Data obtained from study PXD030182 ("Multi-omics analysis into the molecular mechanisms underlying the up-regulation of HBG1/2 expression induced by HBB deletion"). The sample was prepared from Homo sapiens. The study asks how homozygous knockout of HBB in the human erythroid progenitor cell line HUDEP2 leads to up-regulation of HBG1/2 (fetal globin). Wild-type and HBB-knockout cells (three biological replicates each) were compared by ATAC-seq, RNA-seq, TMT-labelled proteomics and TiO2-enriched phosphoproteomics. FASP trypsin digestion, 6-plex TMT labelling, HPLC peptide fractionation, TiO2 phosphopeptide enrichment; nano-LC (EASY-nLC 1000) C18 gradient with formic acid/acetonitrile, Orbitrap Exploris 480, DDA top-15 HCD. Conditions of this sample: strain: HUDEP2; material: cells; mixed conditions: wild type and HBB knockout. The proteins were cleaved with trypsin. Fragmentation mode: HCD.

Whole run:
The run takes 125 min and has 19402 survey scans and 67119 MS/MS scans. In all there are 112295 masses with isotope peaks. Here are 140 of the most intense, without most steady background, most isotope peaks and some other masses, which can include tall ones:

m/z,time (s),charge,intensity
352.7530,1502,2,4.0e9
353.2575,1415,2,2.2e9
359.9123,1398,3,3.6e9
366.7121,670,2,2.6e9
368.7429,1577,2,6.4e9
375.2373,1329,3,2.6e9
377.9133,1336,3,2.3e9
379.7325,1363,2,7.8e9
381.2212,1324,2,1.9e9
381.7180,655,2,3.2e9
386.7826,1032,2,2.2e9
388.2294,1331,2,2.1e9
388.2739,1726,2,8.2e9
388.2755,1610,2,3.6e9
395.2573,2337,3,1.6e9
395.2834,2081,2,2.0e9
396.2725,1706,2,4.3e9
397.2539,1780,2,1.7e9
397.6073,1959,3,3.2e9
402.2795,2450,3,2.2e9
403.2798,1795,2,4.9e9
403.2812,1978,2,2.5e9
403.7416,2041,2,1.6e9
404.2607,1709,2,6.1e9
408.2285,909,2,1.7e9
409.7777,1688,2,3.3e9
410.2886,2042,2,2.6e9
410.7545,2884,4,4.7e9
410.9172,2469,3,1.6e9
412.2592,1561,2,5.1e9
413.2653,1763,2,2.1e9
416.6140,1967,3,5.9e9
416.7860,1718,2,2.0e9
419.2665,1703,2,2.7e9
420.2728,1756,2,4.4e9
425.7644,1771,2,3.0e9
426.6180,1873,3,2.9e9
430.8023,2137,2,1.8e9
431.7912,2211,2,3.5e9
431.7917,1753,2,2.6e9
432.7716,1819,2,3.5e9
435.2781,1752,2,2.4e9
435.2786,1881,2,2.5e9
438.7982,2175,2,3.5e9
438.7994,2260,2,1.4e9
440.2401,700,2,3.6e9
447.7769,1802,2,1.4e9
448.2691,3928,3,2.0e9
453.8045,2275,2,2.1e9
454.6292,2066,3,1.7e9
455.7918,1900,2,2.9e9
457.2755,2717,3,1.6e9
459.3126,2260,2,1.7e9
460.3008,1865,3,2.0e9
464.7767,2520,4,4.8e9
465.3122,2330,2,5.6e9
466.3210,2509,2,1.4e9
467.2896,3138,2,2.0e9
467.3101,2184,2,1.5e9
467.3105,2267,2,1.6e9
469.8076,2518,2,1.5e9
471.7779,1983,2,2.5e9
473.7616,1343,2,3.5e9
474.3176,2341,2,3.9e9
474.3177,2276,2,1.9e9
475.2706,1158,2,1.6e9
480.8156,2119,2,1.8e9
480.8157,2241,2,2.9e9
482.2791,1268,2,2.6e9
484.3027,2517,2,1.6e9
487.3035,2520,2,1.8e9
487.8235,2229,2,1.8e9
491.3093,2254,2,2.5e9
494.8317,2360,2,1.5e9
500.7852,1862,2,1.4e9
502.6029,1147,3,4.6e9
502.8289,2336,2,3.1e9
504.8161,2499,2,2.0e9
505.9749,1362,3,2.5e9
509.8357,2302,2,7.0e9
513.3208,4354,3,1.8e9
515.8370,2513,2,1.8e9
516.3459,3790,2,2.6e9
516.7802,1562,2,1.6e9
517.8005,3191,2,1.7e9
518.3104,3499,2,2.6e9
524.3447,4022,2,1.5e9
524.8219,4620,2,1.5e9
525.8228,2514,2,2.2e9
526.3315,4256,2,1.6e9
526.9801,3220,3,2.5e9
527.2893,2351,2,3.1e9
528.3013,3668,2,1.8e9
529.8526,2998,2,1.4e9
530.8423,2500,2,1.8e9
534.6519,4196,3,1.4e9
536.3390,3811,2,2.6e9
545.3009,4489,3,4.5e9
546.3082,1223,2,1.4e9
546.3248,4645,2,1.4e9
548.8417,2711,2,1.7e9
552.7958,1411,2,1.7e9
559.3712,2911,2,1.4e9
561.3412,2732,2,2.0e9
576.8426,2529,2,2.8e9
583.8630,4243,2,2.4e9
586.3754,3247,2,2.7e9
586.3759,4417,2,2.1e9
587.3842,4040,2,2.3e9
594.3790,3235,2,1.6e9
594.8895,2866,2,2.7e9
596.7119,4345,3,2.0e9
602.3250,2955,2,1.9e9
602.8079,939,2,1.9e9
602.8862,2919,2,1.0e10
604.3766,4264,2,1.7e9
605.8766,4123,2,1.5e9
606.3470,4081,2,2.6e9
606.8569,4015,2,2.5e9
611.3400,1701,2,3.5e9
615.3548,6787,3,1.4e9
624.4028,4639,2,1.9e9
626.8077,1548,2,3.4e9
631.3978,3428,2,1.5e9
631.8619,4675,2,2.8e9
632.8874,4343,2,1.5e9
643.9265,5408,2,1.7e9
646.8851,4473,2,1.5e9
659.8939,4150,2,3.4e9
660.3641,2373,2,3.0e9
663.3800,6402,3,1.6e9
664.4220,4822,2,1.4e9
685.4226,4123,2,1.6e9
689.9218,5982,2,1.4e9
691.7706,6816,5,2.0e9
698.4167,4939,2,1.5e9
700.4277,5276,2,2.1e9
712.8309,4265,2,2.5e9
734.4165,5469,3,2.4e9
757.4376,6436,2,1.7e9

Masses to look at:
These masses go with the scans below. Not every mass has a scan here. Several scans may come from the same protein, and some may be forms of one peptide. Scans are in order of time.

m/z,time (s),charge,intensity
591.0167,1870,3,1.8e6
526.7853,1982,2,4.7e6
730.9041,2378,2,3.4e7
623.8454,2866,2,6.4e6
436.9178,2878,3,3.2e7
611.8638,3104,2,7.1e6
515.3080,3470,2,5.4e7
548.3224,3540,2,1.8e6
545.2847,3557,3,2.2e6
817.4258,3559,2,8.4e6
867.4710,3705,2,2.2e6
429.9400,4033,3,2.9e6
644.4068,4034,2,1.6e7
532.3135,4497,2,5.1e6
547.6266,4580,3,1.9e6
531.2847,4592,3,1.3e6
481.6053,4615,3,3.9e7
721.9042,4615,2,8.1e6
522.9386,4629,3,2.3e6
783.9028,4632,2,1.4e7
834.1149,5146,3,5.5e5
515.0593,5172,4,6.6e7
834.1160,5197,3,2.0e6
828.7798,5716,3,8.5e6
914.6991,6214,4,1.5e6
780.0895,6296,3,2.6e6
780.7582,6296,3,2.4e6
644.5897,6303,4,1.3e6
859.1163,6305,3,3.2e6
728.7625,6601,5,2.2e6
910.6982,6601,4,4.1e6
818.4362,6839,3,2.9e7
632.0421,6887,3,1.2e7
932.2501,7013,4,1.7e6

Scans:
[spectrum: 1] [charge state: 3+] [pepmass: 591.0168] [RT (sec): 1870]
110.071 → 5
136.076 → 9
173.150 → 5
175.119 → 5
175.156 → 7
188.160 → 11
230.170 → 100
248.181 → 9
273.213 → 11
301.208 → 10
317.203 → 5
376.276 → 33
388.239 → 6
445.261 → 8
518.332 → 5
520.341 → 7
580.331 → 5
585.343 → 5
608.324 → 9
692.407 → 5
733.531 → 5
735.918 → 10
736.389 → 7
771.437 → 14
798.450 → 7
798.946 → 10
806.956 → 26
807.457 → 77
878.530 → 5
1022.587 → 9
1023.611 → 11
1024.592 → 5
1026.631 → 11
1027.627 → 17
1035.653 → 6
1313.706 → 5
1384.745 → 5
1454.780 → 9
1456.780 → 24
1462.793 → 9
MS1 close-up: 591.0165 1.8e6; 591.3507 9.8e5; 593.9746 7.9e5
Best match: (tmt)-ASGYQSSQK(tmt)K(tmt) (secure)
Fragment matches:
376.276  y_1
733.531  y_2
1035.653  y_5
518.332  y_5++
692.407  y_8++
735.918  y_9++
301.208  b_1
388.239  b_2
445.261  b_3
608.324  b_4
736.389  b_5
273.213  a_1
580.331  a_4
585.343  precursor-NH3+++
136.076  Imm-Y
230.170  whole tag

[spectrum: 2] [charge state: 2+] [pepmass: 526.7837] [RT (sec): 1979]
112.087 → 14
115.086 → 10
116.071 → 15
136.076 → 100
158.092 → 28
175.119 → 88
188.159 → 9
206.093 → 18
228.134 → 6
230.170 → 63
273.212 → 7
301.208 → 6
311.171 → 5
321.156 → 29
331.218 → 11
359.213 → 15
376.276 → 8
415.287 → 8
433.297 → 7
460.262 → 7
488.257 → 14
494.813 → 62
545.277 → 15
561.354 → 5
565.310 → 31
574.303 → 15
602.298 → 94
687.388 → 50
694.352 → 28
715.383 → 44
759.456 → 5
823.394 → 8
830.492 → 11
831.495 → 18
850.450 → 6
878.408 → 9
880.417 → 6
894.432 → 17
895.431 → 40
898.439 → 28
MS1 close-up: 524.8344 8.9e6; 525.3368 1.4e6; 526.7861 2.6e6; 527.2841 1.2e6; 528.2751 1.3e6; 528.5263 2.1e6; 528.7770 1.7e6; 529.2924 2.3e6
Best match: (tmt)-EEGGLYR (secure)
Fragment matches:
175.119  y_1
565.310  y_5
694.352  y_6
359.213  b_1
488.257  b_2
545.277  b_3
602.298  b_4
715.383  b_5
158.092  y_1-NH3
321.156  y_2-NH3
331.218  a_1
460.262  a_2
574.303  a_4
687.388  a_5
228.134  int GGL
112.087  Imm-R-NH3
136.076  Imm-Y
230.170  whole tag

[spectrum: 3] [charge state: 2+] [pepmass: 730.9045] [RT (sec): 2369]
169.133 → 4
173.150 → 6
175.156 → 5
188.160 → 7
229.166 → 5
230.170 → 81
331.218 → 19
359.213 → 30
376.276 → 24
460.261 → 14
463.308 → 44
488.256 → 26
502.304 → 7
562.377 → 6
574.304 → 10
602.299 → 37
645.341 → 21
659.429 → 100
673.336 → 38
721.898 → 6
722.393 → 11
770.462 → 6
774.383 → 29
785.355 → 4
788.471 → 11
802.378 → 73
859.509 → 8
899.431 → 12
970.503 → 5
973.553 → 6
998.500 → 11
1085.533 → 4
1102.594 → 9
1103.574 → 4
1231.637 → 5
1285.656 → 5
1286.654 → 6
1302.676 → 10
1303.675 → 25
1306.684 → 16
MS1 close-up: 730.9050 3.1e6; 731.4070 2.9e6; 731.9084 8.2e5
Best match: (tmt)-EENAEPVSK(tmt) (secure)
Fragment matches:
376.276  y_1
463.308  y_2
562.377  y_3
659.429  y_4
788.471  y_5
859.509  y_6
973.553  y_7
1102.594  y_8
359.213  b_1
488.256  b_2
602.299  b_3
673.336  b_4
802.378  b_5
899.431  b_6
998.500  b_7
1085.533  b_8
770.462  y_5-H2O
785.355  b_5-NH3
331.218  a_1
460.261  a_2
574.304  a_3
645.341  a_4
774.383  a_5
970.503  a_7
721.898  precursor-H2O++
722.393  precursor-NH3++
230.170  whole tag

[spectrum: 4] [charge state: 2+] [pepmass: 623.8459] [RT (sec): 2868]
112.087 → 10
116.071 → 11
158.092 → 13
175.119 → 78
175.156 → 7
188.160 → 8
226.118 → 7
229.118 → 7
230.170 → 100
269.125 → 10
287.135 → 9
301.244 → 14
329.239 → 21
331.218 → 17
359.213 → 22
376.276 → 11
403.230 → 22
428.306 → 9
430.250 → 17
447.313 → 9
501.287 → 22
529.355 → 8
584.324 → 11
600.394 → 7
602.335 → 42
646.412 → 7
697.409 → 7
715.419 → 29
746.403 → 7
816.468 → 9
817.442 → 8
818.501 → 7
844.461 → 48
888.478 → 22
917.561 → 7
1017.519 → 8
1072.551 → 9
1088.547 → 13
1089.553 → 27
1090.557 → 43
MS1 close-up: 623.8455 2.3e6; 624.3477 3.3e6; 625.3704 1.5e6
Best match: (tmt)-EAATLEVER (secure)
Fragment matches:
175.119  y_1
403.230  y_3
746.403  y_6
817.442  y_7
888.478  y_8
359.213  b_1
430.250  b_2
501.287  b_3
602.335  b_4
715.419  b_5
844.461  b_6
158.092  y_1-NH3
287.135  y_2-NH3
584.324  b_4-H2O
697.409  b_5-H2O
331.218  a_1
816.468  a_6
229.118  int EV
112.087  Imm-R-NH3
230.170  whole tag

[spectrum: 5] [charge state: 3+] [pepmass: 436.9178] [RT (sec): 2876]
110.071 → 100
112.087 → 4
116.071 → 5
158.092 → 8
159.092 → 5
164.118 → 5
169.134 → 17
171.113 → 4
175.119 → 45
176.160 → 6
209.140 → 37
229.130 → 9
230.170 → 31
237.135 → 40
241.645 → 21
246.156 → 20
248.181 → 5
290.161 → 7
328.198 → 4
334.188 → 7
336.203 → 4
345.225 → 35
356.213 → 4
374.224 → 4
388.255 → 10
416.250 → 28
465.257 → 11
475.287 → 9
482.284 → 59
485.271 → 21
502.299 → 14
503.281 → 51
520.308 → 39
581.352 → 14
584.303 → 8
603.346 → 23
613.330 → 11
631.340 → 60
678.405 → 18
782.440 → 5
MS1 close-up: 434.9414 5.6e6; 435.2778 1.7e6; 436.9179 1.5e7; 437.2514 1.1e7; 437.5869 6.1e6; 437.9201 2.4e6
Best match: (tmt)-WSQPVHVAR (secure)
Fragment matches:
175.119  y_1
246.156  y_2
345.225  y_3
482.284  y_4
241.645  y_4++
581.352  y_5
678.405  y_6
416.250  b_1
503.281  b_2
631.340  b_3
158.092  y_1-NH3
229.130  y_2-NH3
328.198  y_3-NH3
465.257  y_4-NH3
485.271  b_2-H2O
613.330  b_3-H2O
388.255  a_1
475.287  a_2
603.346  a_3
171.113  int VA
209.140  int VH-CO
237.135  int VH
334.188  int PVH
336.203  int VHV
110.071  Imm-H
112.087  Imm-R-NH3
159.092  Imm-W
230.170  whole tag

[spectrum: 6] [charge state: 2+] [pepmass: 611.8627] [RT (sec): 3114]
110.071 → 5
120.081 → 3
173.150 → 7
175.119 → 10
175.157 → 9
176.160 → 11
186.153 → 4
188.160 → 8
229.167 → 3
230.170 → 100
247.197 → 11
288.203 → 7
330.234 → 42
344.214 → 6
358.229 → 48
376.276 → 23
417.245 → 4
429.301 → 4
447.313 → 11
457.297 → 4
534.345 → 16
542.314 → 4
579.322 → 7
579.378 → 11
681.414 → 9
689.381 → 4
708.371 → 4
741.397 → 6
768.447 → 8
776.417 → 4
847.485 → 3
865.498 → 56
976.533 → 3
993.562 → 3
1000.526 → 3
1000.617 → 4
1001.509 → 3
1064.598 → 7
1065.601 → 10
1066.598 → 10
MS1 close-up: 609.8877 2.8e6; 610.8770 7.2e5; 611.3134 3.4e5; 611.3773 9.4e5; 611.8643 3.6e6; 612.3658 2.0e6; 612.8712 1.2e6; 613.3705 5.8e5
Best match: (tmt)-QPSFSAK(tmt) (secure)
Fragment matches:
376.276  y_1
447.313  y_2
534.345  y_3
681.414  y_4
768.447  y_5
865.498  y_6
358.229  b_1
542.314  b_3
689.381  b_4
776.417  b_5
429.301  y_2-H2O
847.485  y_6-H2O
330.234  a_1
120.081  Imm-F
230.170  whole tag

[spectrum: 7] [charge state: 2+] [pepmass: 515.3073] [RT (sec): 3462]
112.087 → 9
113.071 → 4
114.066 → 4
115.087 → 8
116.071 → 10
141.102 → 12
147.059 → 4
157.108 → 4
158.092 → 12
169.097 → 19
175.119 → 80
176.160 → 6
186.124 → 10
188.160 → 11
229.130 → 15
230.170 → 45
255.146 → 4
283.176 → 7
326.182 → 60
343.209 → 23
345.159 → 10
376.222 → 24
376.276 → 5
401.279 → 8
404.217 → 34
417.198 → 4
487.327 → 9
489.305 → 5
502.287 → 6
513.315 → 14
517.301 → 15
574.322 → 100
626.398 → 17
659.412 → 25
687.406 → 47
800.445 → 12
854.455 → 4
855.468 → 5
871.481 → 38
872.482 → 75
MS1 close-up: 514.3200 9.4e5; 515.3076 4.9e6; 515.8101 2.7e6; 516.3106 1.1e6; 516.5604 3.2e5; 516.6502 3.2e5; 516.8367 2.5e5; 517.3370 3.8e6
Best match: [+229.1629]-C[+71.0371]LGIPAR (probable)
Fragment matches:
175.119  y_1
343.209  y_3
513.315  y_5
626.398  y_6
404.217  b_1
517.301  b_2
574.322  b_3
687.406  b_4
157.108  y_1-H2O
158.092  y_1-NH3
229.130  y_2-NH3
326.182  y_3-NH3
376.222  a_1
489.305  a_2
659.412  a_4
141.102  int PA-CO
169.097  int PA
112.087  Imm-R-NH3
230.170  whole tag

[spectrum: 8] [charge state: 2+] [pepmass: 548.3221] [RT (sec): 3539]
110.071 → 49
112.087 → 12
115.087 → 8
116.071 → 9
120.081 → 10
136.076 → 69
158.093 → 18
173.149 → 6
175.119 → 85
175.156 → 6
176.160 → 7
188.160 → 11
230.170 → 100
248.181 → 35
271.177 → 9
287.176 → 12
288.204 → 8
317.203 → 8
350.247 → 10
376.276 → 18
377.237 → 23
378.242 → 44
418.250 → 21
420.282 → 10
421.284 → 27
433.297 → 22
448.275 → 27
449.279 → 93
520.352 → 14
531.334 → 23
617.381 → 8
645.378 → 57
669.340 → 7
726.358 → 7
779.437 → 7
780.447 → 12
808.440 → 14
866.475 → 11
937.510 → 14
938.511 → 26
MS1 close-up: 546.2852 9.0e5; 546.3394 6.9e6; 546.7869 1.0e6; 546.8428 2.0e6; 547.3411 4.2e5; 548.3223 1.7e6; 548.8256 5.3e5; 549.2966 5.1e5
Best match: (tmt)-STLNYLR (secure)
Fragment matches:
175.119  y_1
288.204  y_2
779.437  y_6
317.203  b_1
418.250  b_2
531.334  b_3
645.378  b_4
808.440  b_5
158.093  y_1-NH3
271.177  y_2-NH3
617.381  a_4
780.447  a_5
112.087  Imm-R-NH3
136.076  Imm-Y
230.170  whole tag

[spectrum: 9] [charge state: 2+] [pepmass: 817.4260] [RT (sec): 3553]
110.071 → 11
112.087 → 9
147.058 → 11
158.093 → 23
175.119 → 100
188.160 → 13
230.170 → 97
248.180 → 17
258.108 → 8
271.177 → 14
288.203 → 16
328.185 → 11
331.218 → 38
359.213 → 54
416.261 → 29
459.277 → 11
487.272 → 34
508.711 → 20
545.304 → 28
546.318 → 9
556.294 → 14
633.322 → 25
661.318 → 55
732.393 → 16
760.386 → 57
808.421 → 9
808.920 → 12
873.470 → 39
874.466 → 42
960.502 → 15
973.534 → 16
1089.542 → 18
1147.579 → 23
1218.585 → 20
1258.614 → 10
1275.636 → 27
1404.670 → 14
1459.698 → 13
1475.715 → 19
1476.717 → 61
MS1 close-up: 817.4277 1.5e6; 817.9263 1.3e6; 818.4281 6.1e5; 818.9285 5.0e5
Best match: [+229.1629]-EQC[+71.0371]VLSEEQIR (probable)
Fragment matches:
175.119  y_1
288.203  y_2
416.261  y_3
545.304  y_4
874.466  y_7
973.534  y_8
1147.579  y_9
1275.636  y_10
359.213  b_1
487.272  b_2
661.318  b_3
760.386  b_4
873.470  b_5
960.502  b_6
1089.542  b_7
1218.585  b_8
158.093  y_1-NH3
271.177  y_2-NH3
1258.614  y_10-NH3
331.218  a_1
459.277  a_2
633.322  a_3
732.393  a_4
808.421  precursor-H2O++
258.108  int EQ
112.087  Imm-R-NH3
230.170  whole tag
808.920  precursor-H2O++ iso1

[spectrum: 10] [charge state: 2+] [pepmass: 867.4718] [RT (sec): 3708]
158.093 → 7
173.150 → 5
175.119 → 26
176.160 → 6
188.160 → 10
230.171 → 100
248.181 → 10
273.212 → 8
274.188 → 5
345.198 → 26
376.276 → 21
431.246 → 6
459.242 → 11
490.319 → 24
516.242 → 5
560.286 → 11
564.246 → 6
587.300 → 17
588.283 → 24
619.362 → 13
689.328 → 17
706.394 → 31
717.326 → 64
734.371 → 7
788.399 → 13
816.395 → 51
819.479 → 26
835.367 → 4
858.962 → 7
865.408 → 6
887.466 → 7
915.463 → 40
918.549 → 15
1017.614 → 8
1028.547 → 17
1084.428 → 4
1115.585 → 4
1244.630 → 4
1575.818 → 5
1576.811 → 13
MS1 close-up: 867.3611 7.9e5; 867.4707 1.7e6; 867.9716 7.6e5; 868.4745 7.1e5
Best match: (tmt)-DNEEVVLSENK(tmt) (secure)
Fragment matches:
376.276  y_1
490.319  y_2
619.362  y_3
706.394  y_4
819.479  y_5
918.549  y_6
1017.614  y_7
345.198  b_1
459.242  b_2
588.283  b_3
717.326  b_4
816.395  b_5
915.463  b_6
1028.547  b_7
1115.585  b_8
1244.630  b_9
431.246  a_2
560.286  a_3
689.328  a_4
788.399  a_5
887.466  a_6
858.962  precursor-NH3++
230.171  whole tag

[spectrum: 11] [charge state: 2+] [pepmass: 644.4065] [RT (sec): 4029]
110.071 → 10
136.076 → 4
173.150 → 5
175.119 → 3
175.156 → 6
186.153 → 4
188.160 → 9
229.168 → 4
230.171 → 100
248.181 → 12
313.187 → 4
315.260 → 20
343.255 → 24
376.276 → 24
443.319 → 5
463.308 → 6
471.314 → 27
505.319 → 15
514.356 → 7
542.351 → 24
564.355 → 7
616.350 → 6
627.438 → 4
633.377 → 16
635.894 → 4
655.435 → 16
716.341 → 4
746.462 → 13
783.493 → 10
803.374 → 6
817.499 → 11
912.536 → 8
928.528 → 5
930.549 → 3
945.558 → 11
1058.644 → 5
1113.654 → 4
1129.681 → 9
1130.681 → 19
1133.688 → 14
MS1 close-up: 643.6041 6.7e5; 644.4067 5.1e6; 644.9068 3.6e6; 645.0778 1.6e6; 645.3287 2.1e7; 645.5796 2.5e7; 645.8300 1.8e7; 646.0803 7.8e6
Best match: (tmt)-LQALQEK(tmt) (secure)
Fragment matches:
376.276  y_1
505.319  y_2
633.377  y_3
746.462  y_4
817.499  y_5
945.558  y_6
343.255  b_1
471.314  b_2
542.351  b_3
655.435  b_4
783.493  b_5
912.536  b_6
616.350  y_3-NH3
928.528  y_6-NH3
315.260  a_1
443.319  a_2
514.356  a_3
627.438  a_4
635.894  precursor-NH3++
313.187  int QAL
230.171  whole tag

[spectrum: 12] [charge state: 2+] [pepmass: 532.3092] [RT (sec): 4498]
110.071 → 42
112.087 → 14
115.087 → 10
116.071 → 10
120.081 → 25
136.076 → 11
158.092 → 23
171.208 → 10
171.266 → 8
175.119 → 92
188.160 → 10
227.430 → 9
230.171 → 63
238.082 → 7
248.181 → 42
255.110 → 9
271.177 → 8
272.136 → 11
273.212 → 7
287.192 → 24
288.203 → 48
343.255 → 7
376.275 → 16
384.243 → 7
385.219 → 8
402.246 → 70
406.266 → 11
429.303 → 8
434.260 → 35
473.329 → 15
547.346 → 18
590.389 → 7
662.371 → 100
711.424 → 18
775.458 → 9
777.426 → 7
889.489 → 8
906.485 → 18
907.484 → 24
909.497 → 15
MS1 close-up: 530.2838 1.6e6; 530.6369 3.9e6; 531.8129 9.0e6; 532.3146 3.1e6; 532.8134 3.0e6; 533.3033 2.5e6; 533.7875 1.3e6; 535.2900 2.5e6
Best match: (tmt)-GFLDLNR (secure)
Fragment matches:
175.119  y_1
402.246  y_3
777.426  y_6
287.192  b_1
434.260  b_2
547.346  b_3
662.371  b_4
775.458  b_5
158.092  y_1-NH3
272.136  y_2-NH3
385.219  y_3-NH3
406.266  a_2
112.087  Imm-R-NH3
120.081  Imm-F
230.171  whole tag

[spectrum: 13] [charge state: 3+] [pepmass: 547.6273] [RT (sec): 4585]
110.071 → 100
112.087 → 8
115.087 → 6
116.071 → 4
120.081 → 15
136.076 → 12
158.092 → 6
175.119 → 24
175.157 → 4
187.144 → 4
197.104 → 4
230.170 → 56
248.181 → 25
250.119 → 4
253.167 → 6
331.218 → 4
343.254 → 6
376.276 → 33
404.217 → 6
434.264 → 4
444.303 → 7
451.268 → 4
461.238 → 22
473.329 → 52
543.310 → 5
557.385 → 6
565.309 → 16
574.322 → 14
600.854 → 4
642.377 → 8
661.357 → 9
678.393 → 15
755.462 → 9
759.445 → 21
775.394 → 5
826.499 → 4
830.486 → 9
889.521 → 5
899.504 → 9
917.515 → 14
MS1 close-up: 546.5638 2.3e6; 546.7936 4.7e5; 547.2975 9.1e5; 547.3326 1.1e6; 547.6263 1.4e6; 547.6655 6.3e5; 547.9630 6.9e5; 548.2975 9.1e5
Best match: [+229.1629]-C[+71.0371]GLSNSTLNYLR (probable)
Fragment matches:
175.119  y_1
451.268  y_3
565.309  y_4
678.393  y_5
404.217  b_1
461.238  b_2
574.322  b_3
661.357  b_4
775.394  b_5
158.092  y_1-NH3
112.087  Imm-R-NH3
136.076  Imm-Y
230.170  whole tag

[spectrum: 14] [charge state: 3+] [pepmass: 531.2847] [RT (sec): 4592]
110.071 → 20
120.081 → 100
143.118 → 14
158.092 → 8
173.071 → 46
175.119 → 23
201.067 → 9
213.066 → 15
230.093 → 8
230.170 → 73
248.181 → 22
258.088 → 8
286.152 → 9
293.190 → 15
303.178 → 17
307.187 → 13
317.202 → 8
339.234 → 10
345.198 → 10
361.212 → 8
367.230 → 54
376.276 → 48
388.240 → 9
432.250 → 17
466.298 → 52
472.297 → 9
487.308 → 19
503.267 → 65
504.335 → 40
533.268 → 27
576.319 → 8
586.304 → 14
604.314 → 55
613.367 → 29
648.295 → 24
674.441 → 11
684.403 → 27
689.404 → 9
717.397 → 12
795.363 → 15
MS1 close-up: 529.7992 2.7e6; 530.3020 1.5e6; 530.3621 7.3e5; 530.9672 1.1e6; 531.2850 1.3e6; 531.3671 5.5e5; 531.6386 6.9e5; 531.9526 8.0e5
Best match: (tmt)-HVFAIFN(deam)TEQR (secure)
Fragment matches:
175.119  y_1
303.178  y_2
533.268  y_4
648.295  y_5
795.363  y_6
367.230  b_1
466.298  b_2
613.367  b_3
307.187  b_3++
684.403  b_4
158.092  y_1-NH3
286.152  y_2-NH3
604.314  y_10-H2O++
339.234  a_1
110.071  Imm-H
120.081  Imm-F
230.170  whole tag

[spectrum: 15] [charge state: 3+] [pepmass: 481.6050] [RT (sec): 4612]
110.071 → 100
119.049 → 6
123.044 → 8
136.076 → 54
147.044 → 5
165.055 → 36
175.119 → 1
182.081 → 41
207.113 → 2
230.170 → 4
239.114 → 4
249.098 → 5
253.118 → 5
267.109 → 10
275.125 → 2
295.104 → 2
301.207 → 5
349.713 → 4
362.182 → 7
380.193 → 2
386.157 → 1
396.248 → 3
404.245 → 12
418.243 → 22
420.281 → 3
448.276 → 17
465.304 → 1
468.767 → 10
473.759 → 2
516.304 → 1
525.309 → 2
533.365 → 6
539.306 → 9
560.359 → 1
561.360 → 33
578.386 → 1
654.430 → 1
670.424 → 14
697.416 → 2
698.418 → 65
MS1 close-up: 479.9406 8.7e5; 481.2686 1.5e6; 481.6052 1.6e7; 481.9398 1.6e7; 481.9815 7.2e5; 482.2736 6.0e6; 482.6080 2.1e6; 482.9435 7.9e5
Best match: (tmt)-AFIHHELLAY (secure)
Fragment matches:
182.081  y_1
253.118  y_2
301.207  b_1
448.276  b_2
561.360  b_3
698.418  b_4
349.713  b_4++
418.243  b_5++
539.306  b_7++
473.759  b_6-H2O++
420.281  a_2
533.365  a_3
670.424  a_4
239.114  int HE-CO
249.098  int HE-H2O
267.109  int HE
275.125  int HH
362.182  int HEL-H2O
380.193  int HEL
110.071  Imm-H
136.076  Imm-Y
230.170  whole tag

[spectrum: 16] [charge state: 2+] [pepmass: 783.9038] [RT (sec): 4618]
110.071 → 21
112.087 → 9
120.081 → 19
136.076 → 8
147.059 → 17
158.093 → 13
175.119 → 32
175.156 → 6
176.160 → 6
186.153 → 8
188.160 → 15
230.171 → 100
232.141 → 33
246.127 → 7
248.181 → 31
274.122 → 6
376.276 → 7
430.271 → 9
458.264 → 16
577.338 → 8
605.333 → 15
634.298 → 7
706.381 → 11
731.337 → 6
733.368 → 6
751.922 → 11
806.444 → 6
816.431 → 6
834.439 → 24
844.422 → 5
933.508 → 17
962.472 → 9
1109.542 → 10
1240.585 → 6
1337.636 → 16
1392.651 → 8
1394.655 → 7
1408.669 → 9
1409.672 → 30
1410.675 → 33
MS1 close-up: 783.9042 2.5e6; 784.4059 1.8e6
Best match: [+229.1629]-PMFTQVC[+71.0371]VEGR (probable)
Fragment matches:
175.119  y_1
232.141  y_2
634.298  y_5
733.368  y_6
962.472  y_8
1109.542  y_9
1240.585  y_10
458.264  b_2
605.333  b_3
706.381  b_4
834.439  b_5
933.508  b_6
158.093  y_1-NH3
816.431  b_5-H2O
430.271  a_2
577.338  a_3
806.444  a_5
112.087  Imm-R-NH3
120.081  Imm-F
230.171  whole tag

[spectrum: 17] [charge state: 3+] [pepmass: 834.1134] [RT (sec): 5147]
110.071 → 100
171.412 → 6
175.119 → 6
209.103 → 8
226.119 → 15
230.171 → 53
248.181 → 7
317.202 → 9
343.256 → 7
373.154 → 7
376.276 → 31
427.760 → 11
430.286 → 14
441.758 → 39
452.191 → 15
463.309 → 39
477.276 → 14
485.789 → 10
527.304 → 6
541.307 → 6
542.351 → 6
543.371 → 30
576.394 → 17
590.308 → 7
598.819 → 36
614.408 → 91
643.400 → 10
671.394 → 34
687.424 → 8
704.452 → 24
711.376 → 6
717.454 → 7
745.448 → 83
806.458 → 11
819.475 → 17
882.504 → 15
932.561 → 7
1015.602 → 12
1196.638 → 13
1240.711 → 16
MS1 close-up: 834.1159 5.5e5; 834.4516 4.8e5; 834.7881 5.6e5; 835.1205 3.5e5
Best match: (tmt)-SILAMHAQDPQM(ox)LDQLSK(tmt) (secure)
Fragment matches:
376.276  y_1
463.309  y_2
576.394  y_3
704.452  y_4
819.475  y_5
932.561  y_6
317.202  b_1
430.286  b_2
543.371  b_3
614.408  b_4
745.448  b_5
882.504  b_6
441.758  b_6++
477.276  b_7++
541.307  b_8++
1196.638  b_9
598.819  b_9++
711.376  b_11++
687.424  y_4-NH3
1015.602  y_7-CH4SO
1240.711  y_9-CH4SO
590.308  b_9-NH3++
717.454  a_5
209.103  int HA
226.119  int PQ
373.154  int PQM(ox)
452.191  int HAQD
110.071  Imm-H
230.171  whole tag

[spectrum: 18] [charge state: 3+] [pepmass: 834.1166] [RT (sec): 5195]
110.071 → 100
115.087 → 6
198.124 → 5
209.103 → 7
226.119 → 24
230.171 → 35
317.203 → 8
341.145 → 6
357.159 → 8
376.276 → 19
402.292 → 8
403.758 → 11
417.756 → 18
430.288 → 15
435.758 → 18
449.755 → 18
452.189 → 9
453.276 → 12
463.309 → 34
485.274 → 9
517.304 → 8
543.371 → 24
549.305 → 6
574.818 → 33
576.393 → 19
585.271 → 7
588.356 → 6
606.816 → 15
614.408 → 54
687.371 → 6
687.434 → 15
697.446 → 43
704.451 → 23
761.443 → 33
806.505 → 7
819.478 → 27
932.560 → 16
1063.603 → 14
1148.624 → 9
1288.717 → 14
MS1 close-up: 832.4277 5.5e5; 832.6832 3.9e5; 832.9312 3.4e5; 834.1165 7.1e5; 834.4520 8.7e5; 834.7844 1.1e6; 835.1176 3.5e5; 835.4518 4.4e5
The same precursor as scan 17. A modification may sit on another residue here, which would move the fragments between the two sites. Shared peaks include that scan's b_3, b_4, y_1, y_2, y_3, y_4, y_5 and y_6.
Best match: (tmt)-SILAM(ox)HAQDPQMLDQLSK(tmt) (secure)
Fragment matches:
376.276  y_1
463.309  y_2
576.393  y_3
704.451  y_4
819.478  y_5
932.560  y_6
1063.603  y_7
1288.717  y_9
317.203  b_1
430.288  b_2
543.371  b_3
614.408  b_4
761.443  b_5
449.755  b_6++
485.274  b_7++
549.305  b_8++
606.816  b_9++
697.446  b_5-CH4SO
1148.624  b_9-CH4SO
402.292  a_2
198.124  int PQ-CO
209.103  int HA
226.119  int PQ
341.145  int QDP
357.159  int PQM
452.189  int HAQD
585.271  int PQMLD
110.071  Imm-H
230.171  whole tag

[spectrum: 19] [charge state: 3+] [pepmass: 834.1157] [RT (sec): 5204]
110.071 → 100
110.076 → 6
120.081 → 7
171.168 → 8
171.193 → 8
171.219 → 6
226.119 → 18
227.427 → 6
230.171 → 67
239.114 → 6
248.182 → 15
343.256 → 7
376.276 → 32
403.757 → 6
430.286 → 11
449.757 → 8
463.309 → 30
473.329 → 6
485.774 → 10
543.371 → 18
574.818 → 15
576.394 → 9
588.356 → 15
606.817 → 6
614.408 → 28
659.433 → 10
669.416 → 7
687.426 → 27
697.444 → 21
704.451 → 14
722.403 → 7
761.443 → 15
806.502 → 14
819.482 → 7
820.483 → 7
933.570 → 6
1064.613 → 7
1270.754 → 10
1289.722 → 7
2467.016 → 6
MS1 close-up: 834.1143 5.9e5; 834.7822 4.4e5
The same precursor as scan 18 and at about the same time. Recurring here: that scan's b_5, b_6++, b_9++, y_1, y_2, y_3, y_4 and y_5.
Best match: (tmt)-SILAM(ox)HAQDPQMLDQLSK(tmt) (secure)
Fragment matches:
376.276  y_1
463.309  y_2
576.394  y_3
704.451  y_4
819.482  y_5
430.286  b_2
543.371  b_3
614.408  b_4
761.443  b_5
449.757  b_6++
606.817  b_9++
687.426  y_4-NH3
697.444  b_5-CH4SO
226.119  int PQ
110.071  Imm-H
230.171  whole tag
820.483  y_5 iso1

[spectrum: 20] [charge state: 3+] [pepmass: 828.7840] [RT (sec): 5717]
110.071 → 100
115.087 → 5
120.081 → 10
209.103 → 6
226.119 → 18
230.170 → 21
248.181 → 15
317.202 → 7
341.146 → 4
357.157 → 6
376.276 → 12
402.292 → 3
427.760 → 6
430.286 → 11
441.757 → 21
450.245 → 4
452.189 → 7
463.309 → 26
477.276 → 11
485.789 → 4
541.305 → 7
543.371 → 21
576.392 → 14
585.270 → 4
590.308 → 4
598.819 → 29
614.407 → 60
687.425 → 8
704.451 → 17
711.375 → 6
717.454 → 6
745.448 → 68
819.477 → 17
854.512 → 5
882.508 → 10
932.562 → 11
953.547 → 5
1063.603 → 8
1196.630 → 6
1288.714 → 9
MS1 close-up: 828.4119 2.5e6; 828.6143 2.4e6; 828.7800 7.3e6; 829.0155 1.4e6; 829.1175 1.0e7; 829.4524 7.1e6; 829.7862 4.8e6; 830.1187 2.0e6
Compared with scan 17, the neutral mass is about 15.99 Da lighter. The peaks in common include that scan's b_9++, b_11++, y_1, y_2, y_3, y_4, y_5 and y_6.
Best match: (tmt)-SILAMHAQDPQMLDQLSK(tmt) (secure)
Fragment matches:
376.276  y_1
463.309  y_2
576.392  y_3
704.451  y_4
819.477  y_5
932.562  y_6
1063.603  y_7
1288.714  y_9
317.202  b_1
430.286  b_2
543.371  b_3
614.407  b_4
745.448  b_5
882.508  b_6
441.757  b_6++
953.547  b_7
477.276  b_7++
541.305  b_8++
1196.630  b_9
598.819  b_9++
711.375  b_11++
687.425  y_4-NH3
590.308  b_9-NH3++
402.292  a_2
717.454  a_5
854.512  a_6
209.103  int HA
226.119  int PQ
341.146  int QDP
357.157  int PQM
452.189  int HAQD
585.270  int PQMLD
110.071  Imm-H
230.170  whole tag

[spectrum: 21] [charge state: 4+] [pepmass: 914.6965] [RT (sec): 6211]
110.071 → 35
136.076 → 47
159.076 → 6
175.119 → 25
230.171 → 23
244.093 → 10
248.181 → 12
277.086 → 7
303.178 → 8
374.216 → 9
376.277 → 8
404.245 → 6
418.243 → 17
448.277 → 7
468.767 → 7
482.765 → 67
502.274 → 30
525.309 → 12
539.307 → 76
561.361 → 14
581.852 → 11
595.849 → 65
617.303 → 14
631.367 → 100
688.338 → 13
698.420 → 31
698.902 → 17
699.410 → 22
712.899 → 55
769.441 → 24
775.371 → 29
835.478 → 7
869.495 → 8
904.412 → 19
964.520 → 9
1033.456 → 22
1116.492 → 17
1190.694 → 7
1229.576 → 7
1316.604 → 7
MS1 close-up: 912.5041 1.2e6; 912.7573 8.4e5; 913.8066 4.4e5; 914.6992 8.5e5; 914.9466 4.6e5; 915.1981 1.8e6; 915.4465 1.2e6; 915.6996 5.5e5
Against scan 15, the neutral mass is about 2212.96 Da heavier. The peaks in common include that scan's b_2, b_3, b_4, b_5++ and b_7++.
Best match: (tmt)-AFIHHELLAYLYSSADQSSLM(ox)EESADQAQR (secure)
Fragment matches:
175.119  y_1
303.178  y_2
374.216  y_3
502.274  y_4
617.303  y_5
688.338  y_6
775.371  y_7
904.412  y_8
1033.456  y_9
1116.492  y_20++
448.277  b_2
561.361  b_3
698.420  b_4
835.478  b_5
418.243  b_5++
964.520  b_6
482.765  b_6++
539.307  b_7++
1190.694  b_8
595.849  b_8++
631.367  b_9++
712.899  b_10++
769.441  b_11++
1229.576  y_11-CH4SO
1316.604  y_12-CH4SO
159.076  int SA
244.093  int DQ
277.086  int M(ox)E
110.071  Imm-H
136.076  Imm-Y
230.171  whole tag

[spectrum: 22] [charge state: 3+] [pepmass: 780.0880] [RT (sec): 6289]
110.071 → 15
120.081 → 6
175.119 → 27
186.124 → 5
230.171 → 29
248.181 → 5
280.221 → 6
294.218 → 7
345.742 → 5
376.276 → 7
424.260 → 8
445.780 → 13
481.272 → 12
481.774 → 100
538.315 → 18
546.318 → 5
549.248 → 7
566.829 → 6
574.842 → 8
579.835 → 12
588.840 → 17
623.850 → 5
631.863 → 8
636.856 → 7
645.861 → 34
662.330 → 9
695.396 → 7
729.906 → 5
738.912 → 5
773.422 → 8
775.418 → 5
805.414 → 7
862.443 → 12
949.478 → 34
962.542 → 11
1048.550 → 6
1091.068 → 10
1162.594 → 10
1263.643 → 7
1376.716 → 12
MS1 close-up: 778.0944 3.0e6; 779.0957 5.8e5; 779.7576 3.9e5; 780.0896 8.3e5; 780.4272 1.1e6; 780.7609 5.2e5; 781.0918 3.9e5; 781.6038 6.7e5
Best match: (tmt)-K(tmt)MEDLTNVSSLLNMER (secure)
Fragment matches:
175.119  y_1
549.248  y_4
662.330  y_5
775.418  y_6
862.443  y_7
949.478  y_8
1048.550  y_9
1162.594  y_10
1263.643  y_11
1376.716  y_12
294.218  b_1++
424.260  b_3++
962.542  b_4
481.774  b_4++
538.315  b_5++
588.840  b_6++
645.861  b_7++
695.396  b_8++
738.912  b_9++
579.835  b_6-H2O++
636.856  b_7-H2O++
729.906  b_9-H2O++
773.422  b_10-H2O++
230.171  whole tag

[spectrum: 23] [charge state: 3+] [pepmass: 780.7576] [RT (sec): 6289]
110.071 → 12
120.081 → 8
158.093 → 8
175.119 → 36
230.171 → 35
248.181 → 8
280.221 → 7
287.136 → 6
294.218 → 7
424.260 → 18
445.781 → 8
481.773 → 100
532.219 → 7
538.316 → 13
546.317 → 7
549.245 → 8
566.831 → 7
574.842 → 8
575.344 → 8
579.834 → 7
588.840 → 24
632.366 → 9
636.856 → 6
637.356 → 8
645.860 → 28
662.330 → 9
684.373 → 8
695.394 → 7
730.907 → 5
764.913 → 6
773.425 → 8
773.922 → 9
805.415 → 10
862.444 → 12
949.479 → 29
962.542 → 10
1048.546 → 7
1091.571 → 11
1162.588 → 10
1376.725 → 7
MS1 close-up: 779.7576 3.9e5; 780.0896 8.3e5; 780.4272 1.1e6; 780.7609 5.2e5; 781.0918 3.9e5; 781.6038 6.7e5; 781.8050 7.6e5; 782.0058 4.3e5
Best match: (tmt)-K(tmt)MEDLTNVSSLLNMER selected as M+2 (secure)
Fragment matches:
175.119  y_1
549.245  y_4
662.330  y_5
862.444  y_7
949.479  y_8
1048.546  y_9
1162.588  y_10
1376.725  y_12
294.218  b_1++
424.260  b_3++
962.542  b_4
481.773  b_4++
538.316  b_5++
588.840  b_6++
645.860  b_7++
695.394  b_8++
158.093  y_1-NH3
287.136  y_2-NH3
532.219  y_4-NH3
579.834  b_6-H2O++
636.856  b_7-H2O++
773.425  b_10-H2O++
230.171  whole tag
637.356  b_7-H2O++ iso1
773.922  b_10-H2O++ iso1

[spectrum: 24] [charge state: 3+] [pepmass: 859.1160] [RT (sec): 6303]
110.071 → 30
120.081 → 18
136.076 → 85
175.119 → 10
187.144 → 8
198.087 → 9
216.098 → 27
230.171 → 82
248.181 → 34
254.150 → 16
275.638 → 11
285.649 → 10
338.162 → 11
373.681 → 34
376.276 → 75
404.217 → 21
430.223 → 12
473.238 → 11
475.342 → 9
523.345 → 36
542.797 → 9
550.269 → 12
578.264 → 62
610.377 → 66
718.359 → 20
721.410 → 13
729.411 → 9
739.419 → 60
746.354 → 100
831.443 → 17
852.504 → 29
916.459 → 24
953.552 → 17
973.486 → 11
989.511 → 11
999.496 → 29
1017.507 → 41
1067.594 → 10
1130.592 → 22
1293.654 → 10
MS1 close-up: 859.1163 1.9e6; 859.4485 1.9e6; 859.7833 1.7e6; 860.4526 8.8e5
Best match: [+229.1629]-C[+71.0371]C[+71.0371]PAIGTLYNTNTLESFK[+229.1629] (probable)
Fragment matches:
376.276  y_1
523.345  y_2
610.377  y_3
739.419  y_4
852.504  y_5
953.552  y_6
1067.594  y_7
404.217  b_1
578.264  b_2
746.354  b_4
916.459  b_6
1017.507  b_7
1130.592  b_8
1293.654  b_9
721.410  y_4-H2O
999.496  b_7-H2O
550.269  a_2
718.359  a_4
989.511  a_7
198.087  int NT-H2O
216.098  int NT
120.081  Imm-F
136.076  Imm-Y
230.171  whole tag

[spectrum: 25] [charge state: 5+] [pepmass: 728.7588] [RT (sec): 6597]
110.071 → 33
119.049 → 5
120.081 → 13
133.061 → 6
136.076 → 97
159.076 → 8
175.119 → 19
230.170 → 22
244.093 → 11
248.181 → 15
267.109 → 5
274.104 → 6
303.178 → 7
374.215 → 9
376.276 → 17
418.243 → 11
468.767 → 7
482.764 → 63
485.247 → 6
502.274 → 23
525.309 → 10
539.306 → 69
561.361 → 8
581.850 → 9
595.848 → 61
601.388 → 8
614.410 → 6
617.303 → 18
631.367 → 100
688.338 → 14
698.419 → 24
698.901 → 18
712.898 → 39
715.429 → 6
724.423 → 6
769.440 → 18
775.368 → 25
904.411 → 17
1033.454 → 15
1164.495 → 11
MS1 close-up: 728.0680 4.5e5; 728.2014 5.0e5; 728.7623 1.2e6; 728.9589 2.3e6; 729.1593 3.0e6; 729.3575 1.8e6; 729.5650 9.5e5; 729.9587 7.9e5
Relative to scan 21, this peptide measures about 16.00 Da lighter. Recurring here: scan 21's y_2, y_3, y_4, y_5, y_6, y_7, y_8 and y_9.
Best match: (tmt)-AFIHHELLAYLYSSADQSSLMEESADQAQR (secure)
Fragment matches:
175.119  y_1
303.178  y_2
374.215  y_3
502.274  y_4
617.303  y_5
688.338  y_6
775.368  y_7
904.411  y_8
1033.454  y_9
1164.495  y_10
561.361  b_3
698.419  b_4
418.243  b_5++
482.764  b_6++
539.306  b_7++
595.848  b_8++
631.367  b_9++
712.898  b_10++
769.440  b_11++
485.247  y_4-NH3
159.076  int SA
244.093  int DQ
267.109  int HE
274.104  int SAD
110.071  Imm-H
120.081  Imm-F
136.076  Imm-Y
230.170  whole tag

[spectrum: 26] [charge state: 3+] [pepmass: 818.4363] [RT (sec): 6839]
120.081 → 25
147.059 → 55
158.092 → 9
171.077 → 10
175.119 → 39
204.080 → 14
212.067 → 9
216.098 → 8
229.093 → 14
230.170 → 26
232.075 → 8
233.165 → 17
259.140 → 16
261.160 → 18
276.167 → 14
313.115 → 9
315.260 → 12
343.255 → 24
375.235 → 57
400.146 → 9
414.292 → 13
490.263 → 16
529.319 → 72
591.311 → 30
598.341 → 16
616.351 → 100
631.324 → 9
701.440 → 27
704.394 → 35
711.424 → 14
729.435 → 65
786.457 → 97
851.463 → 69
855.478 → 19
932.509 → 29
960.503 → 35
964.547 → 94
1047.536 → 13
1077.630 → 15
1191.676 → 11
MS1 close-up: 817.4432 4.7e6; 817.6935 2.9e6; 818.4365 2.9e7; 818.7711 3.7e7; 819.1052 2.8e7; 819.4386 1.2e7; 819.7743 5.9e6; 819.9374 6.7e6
Best match: [+229.1629]-IADSIGC[+71.0371]STNNILFLTDVTR (probable)
Fragment matches:
175.119  y_1
276.167  y_2
375.235  y_3
490.263  y_4
591.311  y_5
704.394  y_6
851.463  y_7
964.547  y_8
1077.630  y_9
1191.676  y_10
343.255  b_1
414.292  b_2
529.319  b_3
616.351  b_4
729.435  b_5
786.457  b_6
960.503  b_7
1047.536  b_8
158.092  y_1-NH3
259.140  y_2-NH3
598.341  b_4-H2O
711.424  b_5-H2O
315.260  a_1
701.440  a_5
932.509  a_7
204.080  int GC[+71.0371]-CO
216.098  int TN
229.093  int NN
232.075  int GC[+71.0371]
233.165  int LF-CO
261.160  int LF
120.081  Imm-F
230.170  whole tag

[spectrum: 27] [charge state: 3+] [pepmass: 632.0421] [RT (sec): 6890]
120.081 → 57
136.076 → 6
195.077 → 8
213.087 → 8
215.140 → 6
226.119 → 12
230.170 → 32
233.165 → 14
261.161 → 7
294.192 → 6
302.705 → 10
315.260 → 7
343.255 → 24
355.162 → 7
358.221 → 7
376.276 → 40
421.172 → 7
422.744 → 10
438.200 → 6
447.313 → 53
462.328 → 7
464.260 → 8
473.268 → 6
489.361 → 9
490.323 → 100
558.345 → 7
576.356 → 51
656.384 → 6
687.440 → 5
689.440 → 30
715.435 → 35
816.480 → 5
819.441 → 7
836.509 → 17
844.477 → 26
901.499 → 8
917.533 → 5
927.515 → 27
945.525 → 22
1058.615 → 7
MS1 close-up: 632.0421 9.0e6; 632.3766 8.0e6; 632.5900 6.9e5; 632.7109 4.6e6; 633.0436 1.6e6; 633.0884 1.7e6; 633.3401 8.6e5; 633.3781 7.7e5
Best match: (tmt)-LFPQETLFLEAK(tmt) (secure)
Fragment matches:
376.276  y_1
447.313  y_2
576.356  y_3
689.440  y_4
836.509  y_5
343.255  b_1
490.323  b_2
715.435  b_4
844.477  b_5
945.525  b_6
1058.615  b_7
558.345  y_3-H2O
927.515  b_6-H2O
315.260  a_1
462.328  a_2
687.440  a_4
816.480  a_5
917.533  a_6
215.140  int TL
226.119  int PQ
233.165  int LF-CO
261.161  int LF
355.162  int PQE
120.081  Imm-F
230.170  whole tag

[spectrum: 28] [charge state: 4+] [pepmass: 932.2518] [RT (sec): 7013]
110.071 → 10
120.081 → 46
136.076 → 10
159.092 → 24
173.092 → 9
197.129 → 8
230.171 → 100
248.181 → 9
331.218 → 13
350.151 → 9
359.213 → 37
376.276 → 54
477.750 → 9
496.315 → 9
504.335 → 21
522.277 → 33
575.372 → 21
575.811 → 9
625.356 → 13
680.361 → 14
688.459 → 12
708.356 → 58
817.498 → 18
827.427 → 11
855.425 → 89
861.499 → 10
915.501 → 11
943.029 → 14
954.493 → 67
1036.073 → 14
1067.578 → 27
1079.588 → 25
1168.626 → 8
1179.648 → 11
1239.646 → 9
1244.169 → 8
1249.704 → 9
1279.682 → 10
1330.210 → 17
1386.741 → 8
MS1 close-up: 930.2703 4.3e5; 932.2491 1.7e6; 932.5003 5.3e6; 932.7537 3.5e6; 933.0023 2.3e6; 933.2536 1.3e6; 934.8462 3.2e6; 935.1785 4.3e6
Best match: (tmt)-EYWFVLTAESLSWYK(tmt)DEEEK(tmt)EK(tmt) (secure)
Fragment matches:
376.276  y_1
496.315  y_4++
1249.704  y_6
625.356  y_6++
861.499  y_8++
943.029  y_9++
1036.073  y_10++
1079.588  y_11++
1179.648  y_13++
1244.169  y_14++
1279.682  y_15++
1330.210  y_16++
1386.741  y_17++
359.213  b_1
522.277  b_2
708.356  b_3
855.425  b_4
954.493  b_5
1067.578  b_6
1168.626  b_7
331.218  a_1
680.361  a_3
827.427  a_4
173.092  int TA
350.151  int YW
120.081  Imm-F
136.076  Imm-Y
159.092  Imm-W
230.171  whole tag

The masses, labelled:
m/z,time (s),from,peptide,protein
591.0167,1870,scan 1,(tmt)-ASGYQSSQK(tmt)K(tmt),HDGF
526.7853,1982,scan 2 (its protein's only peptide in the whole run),(tmt)-EEGGLYR,MSTO1 (rests on one peptide)
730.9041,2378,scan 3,(tmt)-EENAEPVSK(tmt),FAF1
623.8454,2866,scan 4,(tmt)-EAATLEVER,HDGF
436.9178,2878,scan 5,(tmt)-WSQPVHVAR,EPB42
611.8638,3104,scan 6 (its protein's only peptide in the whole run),(tmt)-QPSFSAK(tmt),PTTG1 (or a close relative) (rests on one peptide)
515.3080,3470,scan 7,[+229.1629]-C[+71.0371]LGIPAR,EPB42 (or a close relative)
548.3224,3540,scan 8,(tmt)-STLNYLR,LDB1
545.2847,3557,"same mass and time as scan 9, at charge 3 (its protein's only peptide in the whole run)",[+229.1629]-EQC[+71.0371]VLSEEQIR,NR1H2 (rests on one peptide)
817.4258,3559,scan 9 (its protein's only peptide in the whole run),[+229.1629]-EQC[+71.0371]VLSEEQIR,NR1H2 (rests on one peptide)
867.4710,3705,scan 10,(tmt)-DNEEVVLSENK(tmt),CENPQ
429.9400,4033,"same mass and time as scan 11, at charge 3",(tmt)-LQALQEK(tmt),SREK1IP1
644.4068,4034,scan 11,(tmt)-LQALQEK(tmt),SREK1IP1
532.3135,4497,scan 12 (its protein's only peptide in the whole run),(tmt)-GFLDLNR,TSR3 (rests on one peptide)
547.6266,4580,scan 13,[+229.1629]-C[+71.0371]GLSNSTLNYLR,LDB1
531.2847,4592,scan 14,(tmt)-HVFAIFN(deam)TEQR,DNM2
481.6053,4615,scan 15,(tmt)-AFIHHELLAY,DNM2
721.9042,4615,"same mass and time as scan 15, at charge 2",(tmt)-AFIHHELLAY,DNM2
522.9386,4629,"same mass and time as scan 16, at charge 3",[+229.1629]-PMFTQVC[+71.0371]VEGR,LDB1
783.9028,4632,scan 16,[+229.1629]-PMFTQVC[+71.0371]VEGR,LDB1
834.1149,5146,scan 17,(tmt)-SILAMHAQDPQM(ox)LDQLSK(tmt),LDB1
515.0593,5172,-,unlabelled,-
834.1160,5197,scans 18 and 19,(tmt)-SILAM(ox)HAQDPQMLDQLSK(tmt),LDB1
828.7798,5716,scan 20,(tmt)-SILAMHAQDPQMLDQLSK(tmt),LDB1
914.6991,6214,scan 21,(tmt)-AFIHHELLAYLYSSADQSSLM(ox)EESADQAQR,DNM2
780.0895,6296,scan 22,(tmt)-K(tmt)MEDLTNVSSLLNMER,CENPQ
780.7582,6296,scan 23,(tmt)-K(tmt)MEDLTNVSSLLNMER selected as M+2,CENPQ
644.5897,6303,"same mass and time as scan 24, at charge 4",[+229.1629]-C[+71.0371]C[+71.0371]PAIGTLYNTNTLESFK[+229.1629],ATG7
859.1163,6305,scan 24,[+229.1629]-C[+71.0371]C[+71.0371]PAIGTLYNTNTLESFK[+229.1629],ATG7
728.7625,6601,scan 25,(tmt)-AFIHHELLAYLYSSADQSSLMEESADQAQR,DNM2
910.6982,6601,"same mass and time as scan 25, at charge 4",(tmt)-AFIHHELLAYLYSSADQSSLMEESADQAQR,DNM2
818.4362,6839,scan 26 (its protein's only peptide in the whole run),[+229.1629]-IADSIGC[+71.0371]STNNILFLTDVTR,ENOPH1 (rests on one peptide)
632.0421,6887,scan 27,(tmt)-LFPQETLFLEAK(tmt),FAF1
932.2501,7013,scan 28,(tmt)-EYWFVLTAESLSWYK(tmt)DEEEK(tmt)EK(tmt),DNM2

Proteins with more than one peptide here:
- Scans 1 and 4: 2 peptides of Hepatoma-derived growth factor (HDGF, P51858). These scans cover residues 97-106 and 181-189 of its 240 residues.
- Scans 3 and 27: 2 peptides of FAS-associated factor 1 (FAF1, Q9UNN5). These scans cover residues 567-575 and 638-649 of its 650 residues.
- Scans 5 and 7: 2 peptides of Protein 4.2 (EPB42, P16452). These scans cover residues 205-213 and 281-287 of its 691 residues. 1 of the peptides could also come from a close relative.
- Scans 8, 13, 16, 17, 18, 19 and 20: 4 peptides of LIM domain-binding protein 1 (LDB1, Q86U70). These scans cover residues 171-181, 211-228 and 233-244 of its 411 residues.
- Scans 10, 22 and 23: 2 peptides of Centromere protein Q (CENPQ, Q7L2Z9). These scans cover residues 24-34 and 130-145 of its 268 residues.
- Scans 14, 15, 21, 25 and 28: 4 peptides of Dynamin-2 (DNM2, P50570). These scans cover residues 540-561, 584-594 and 689-718 of its 870 residues.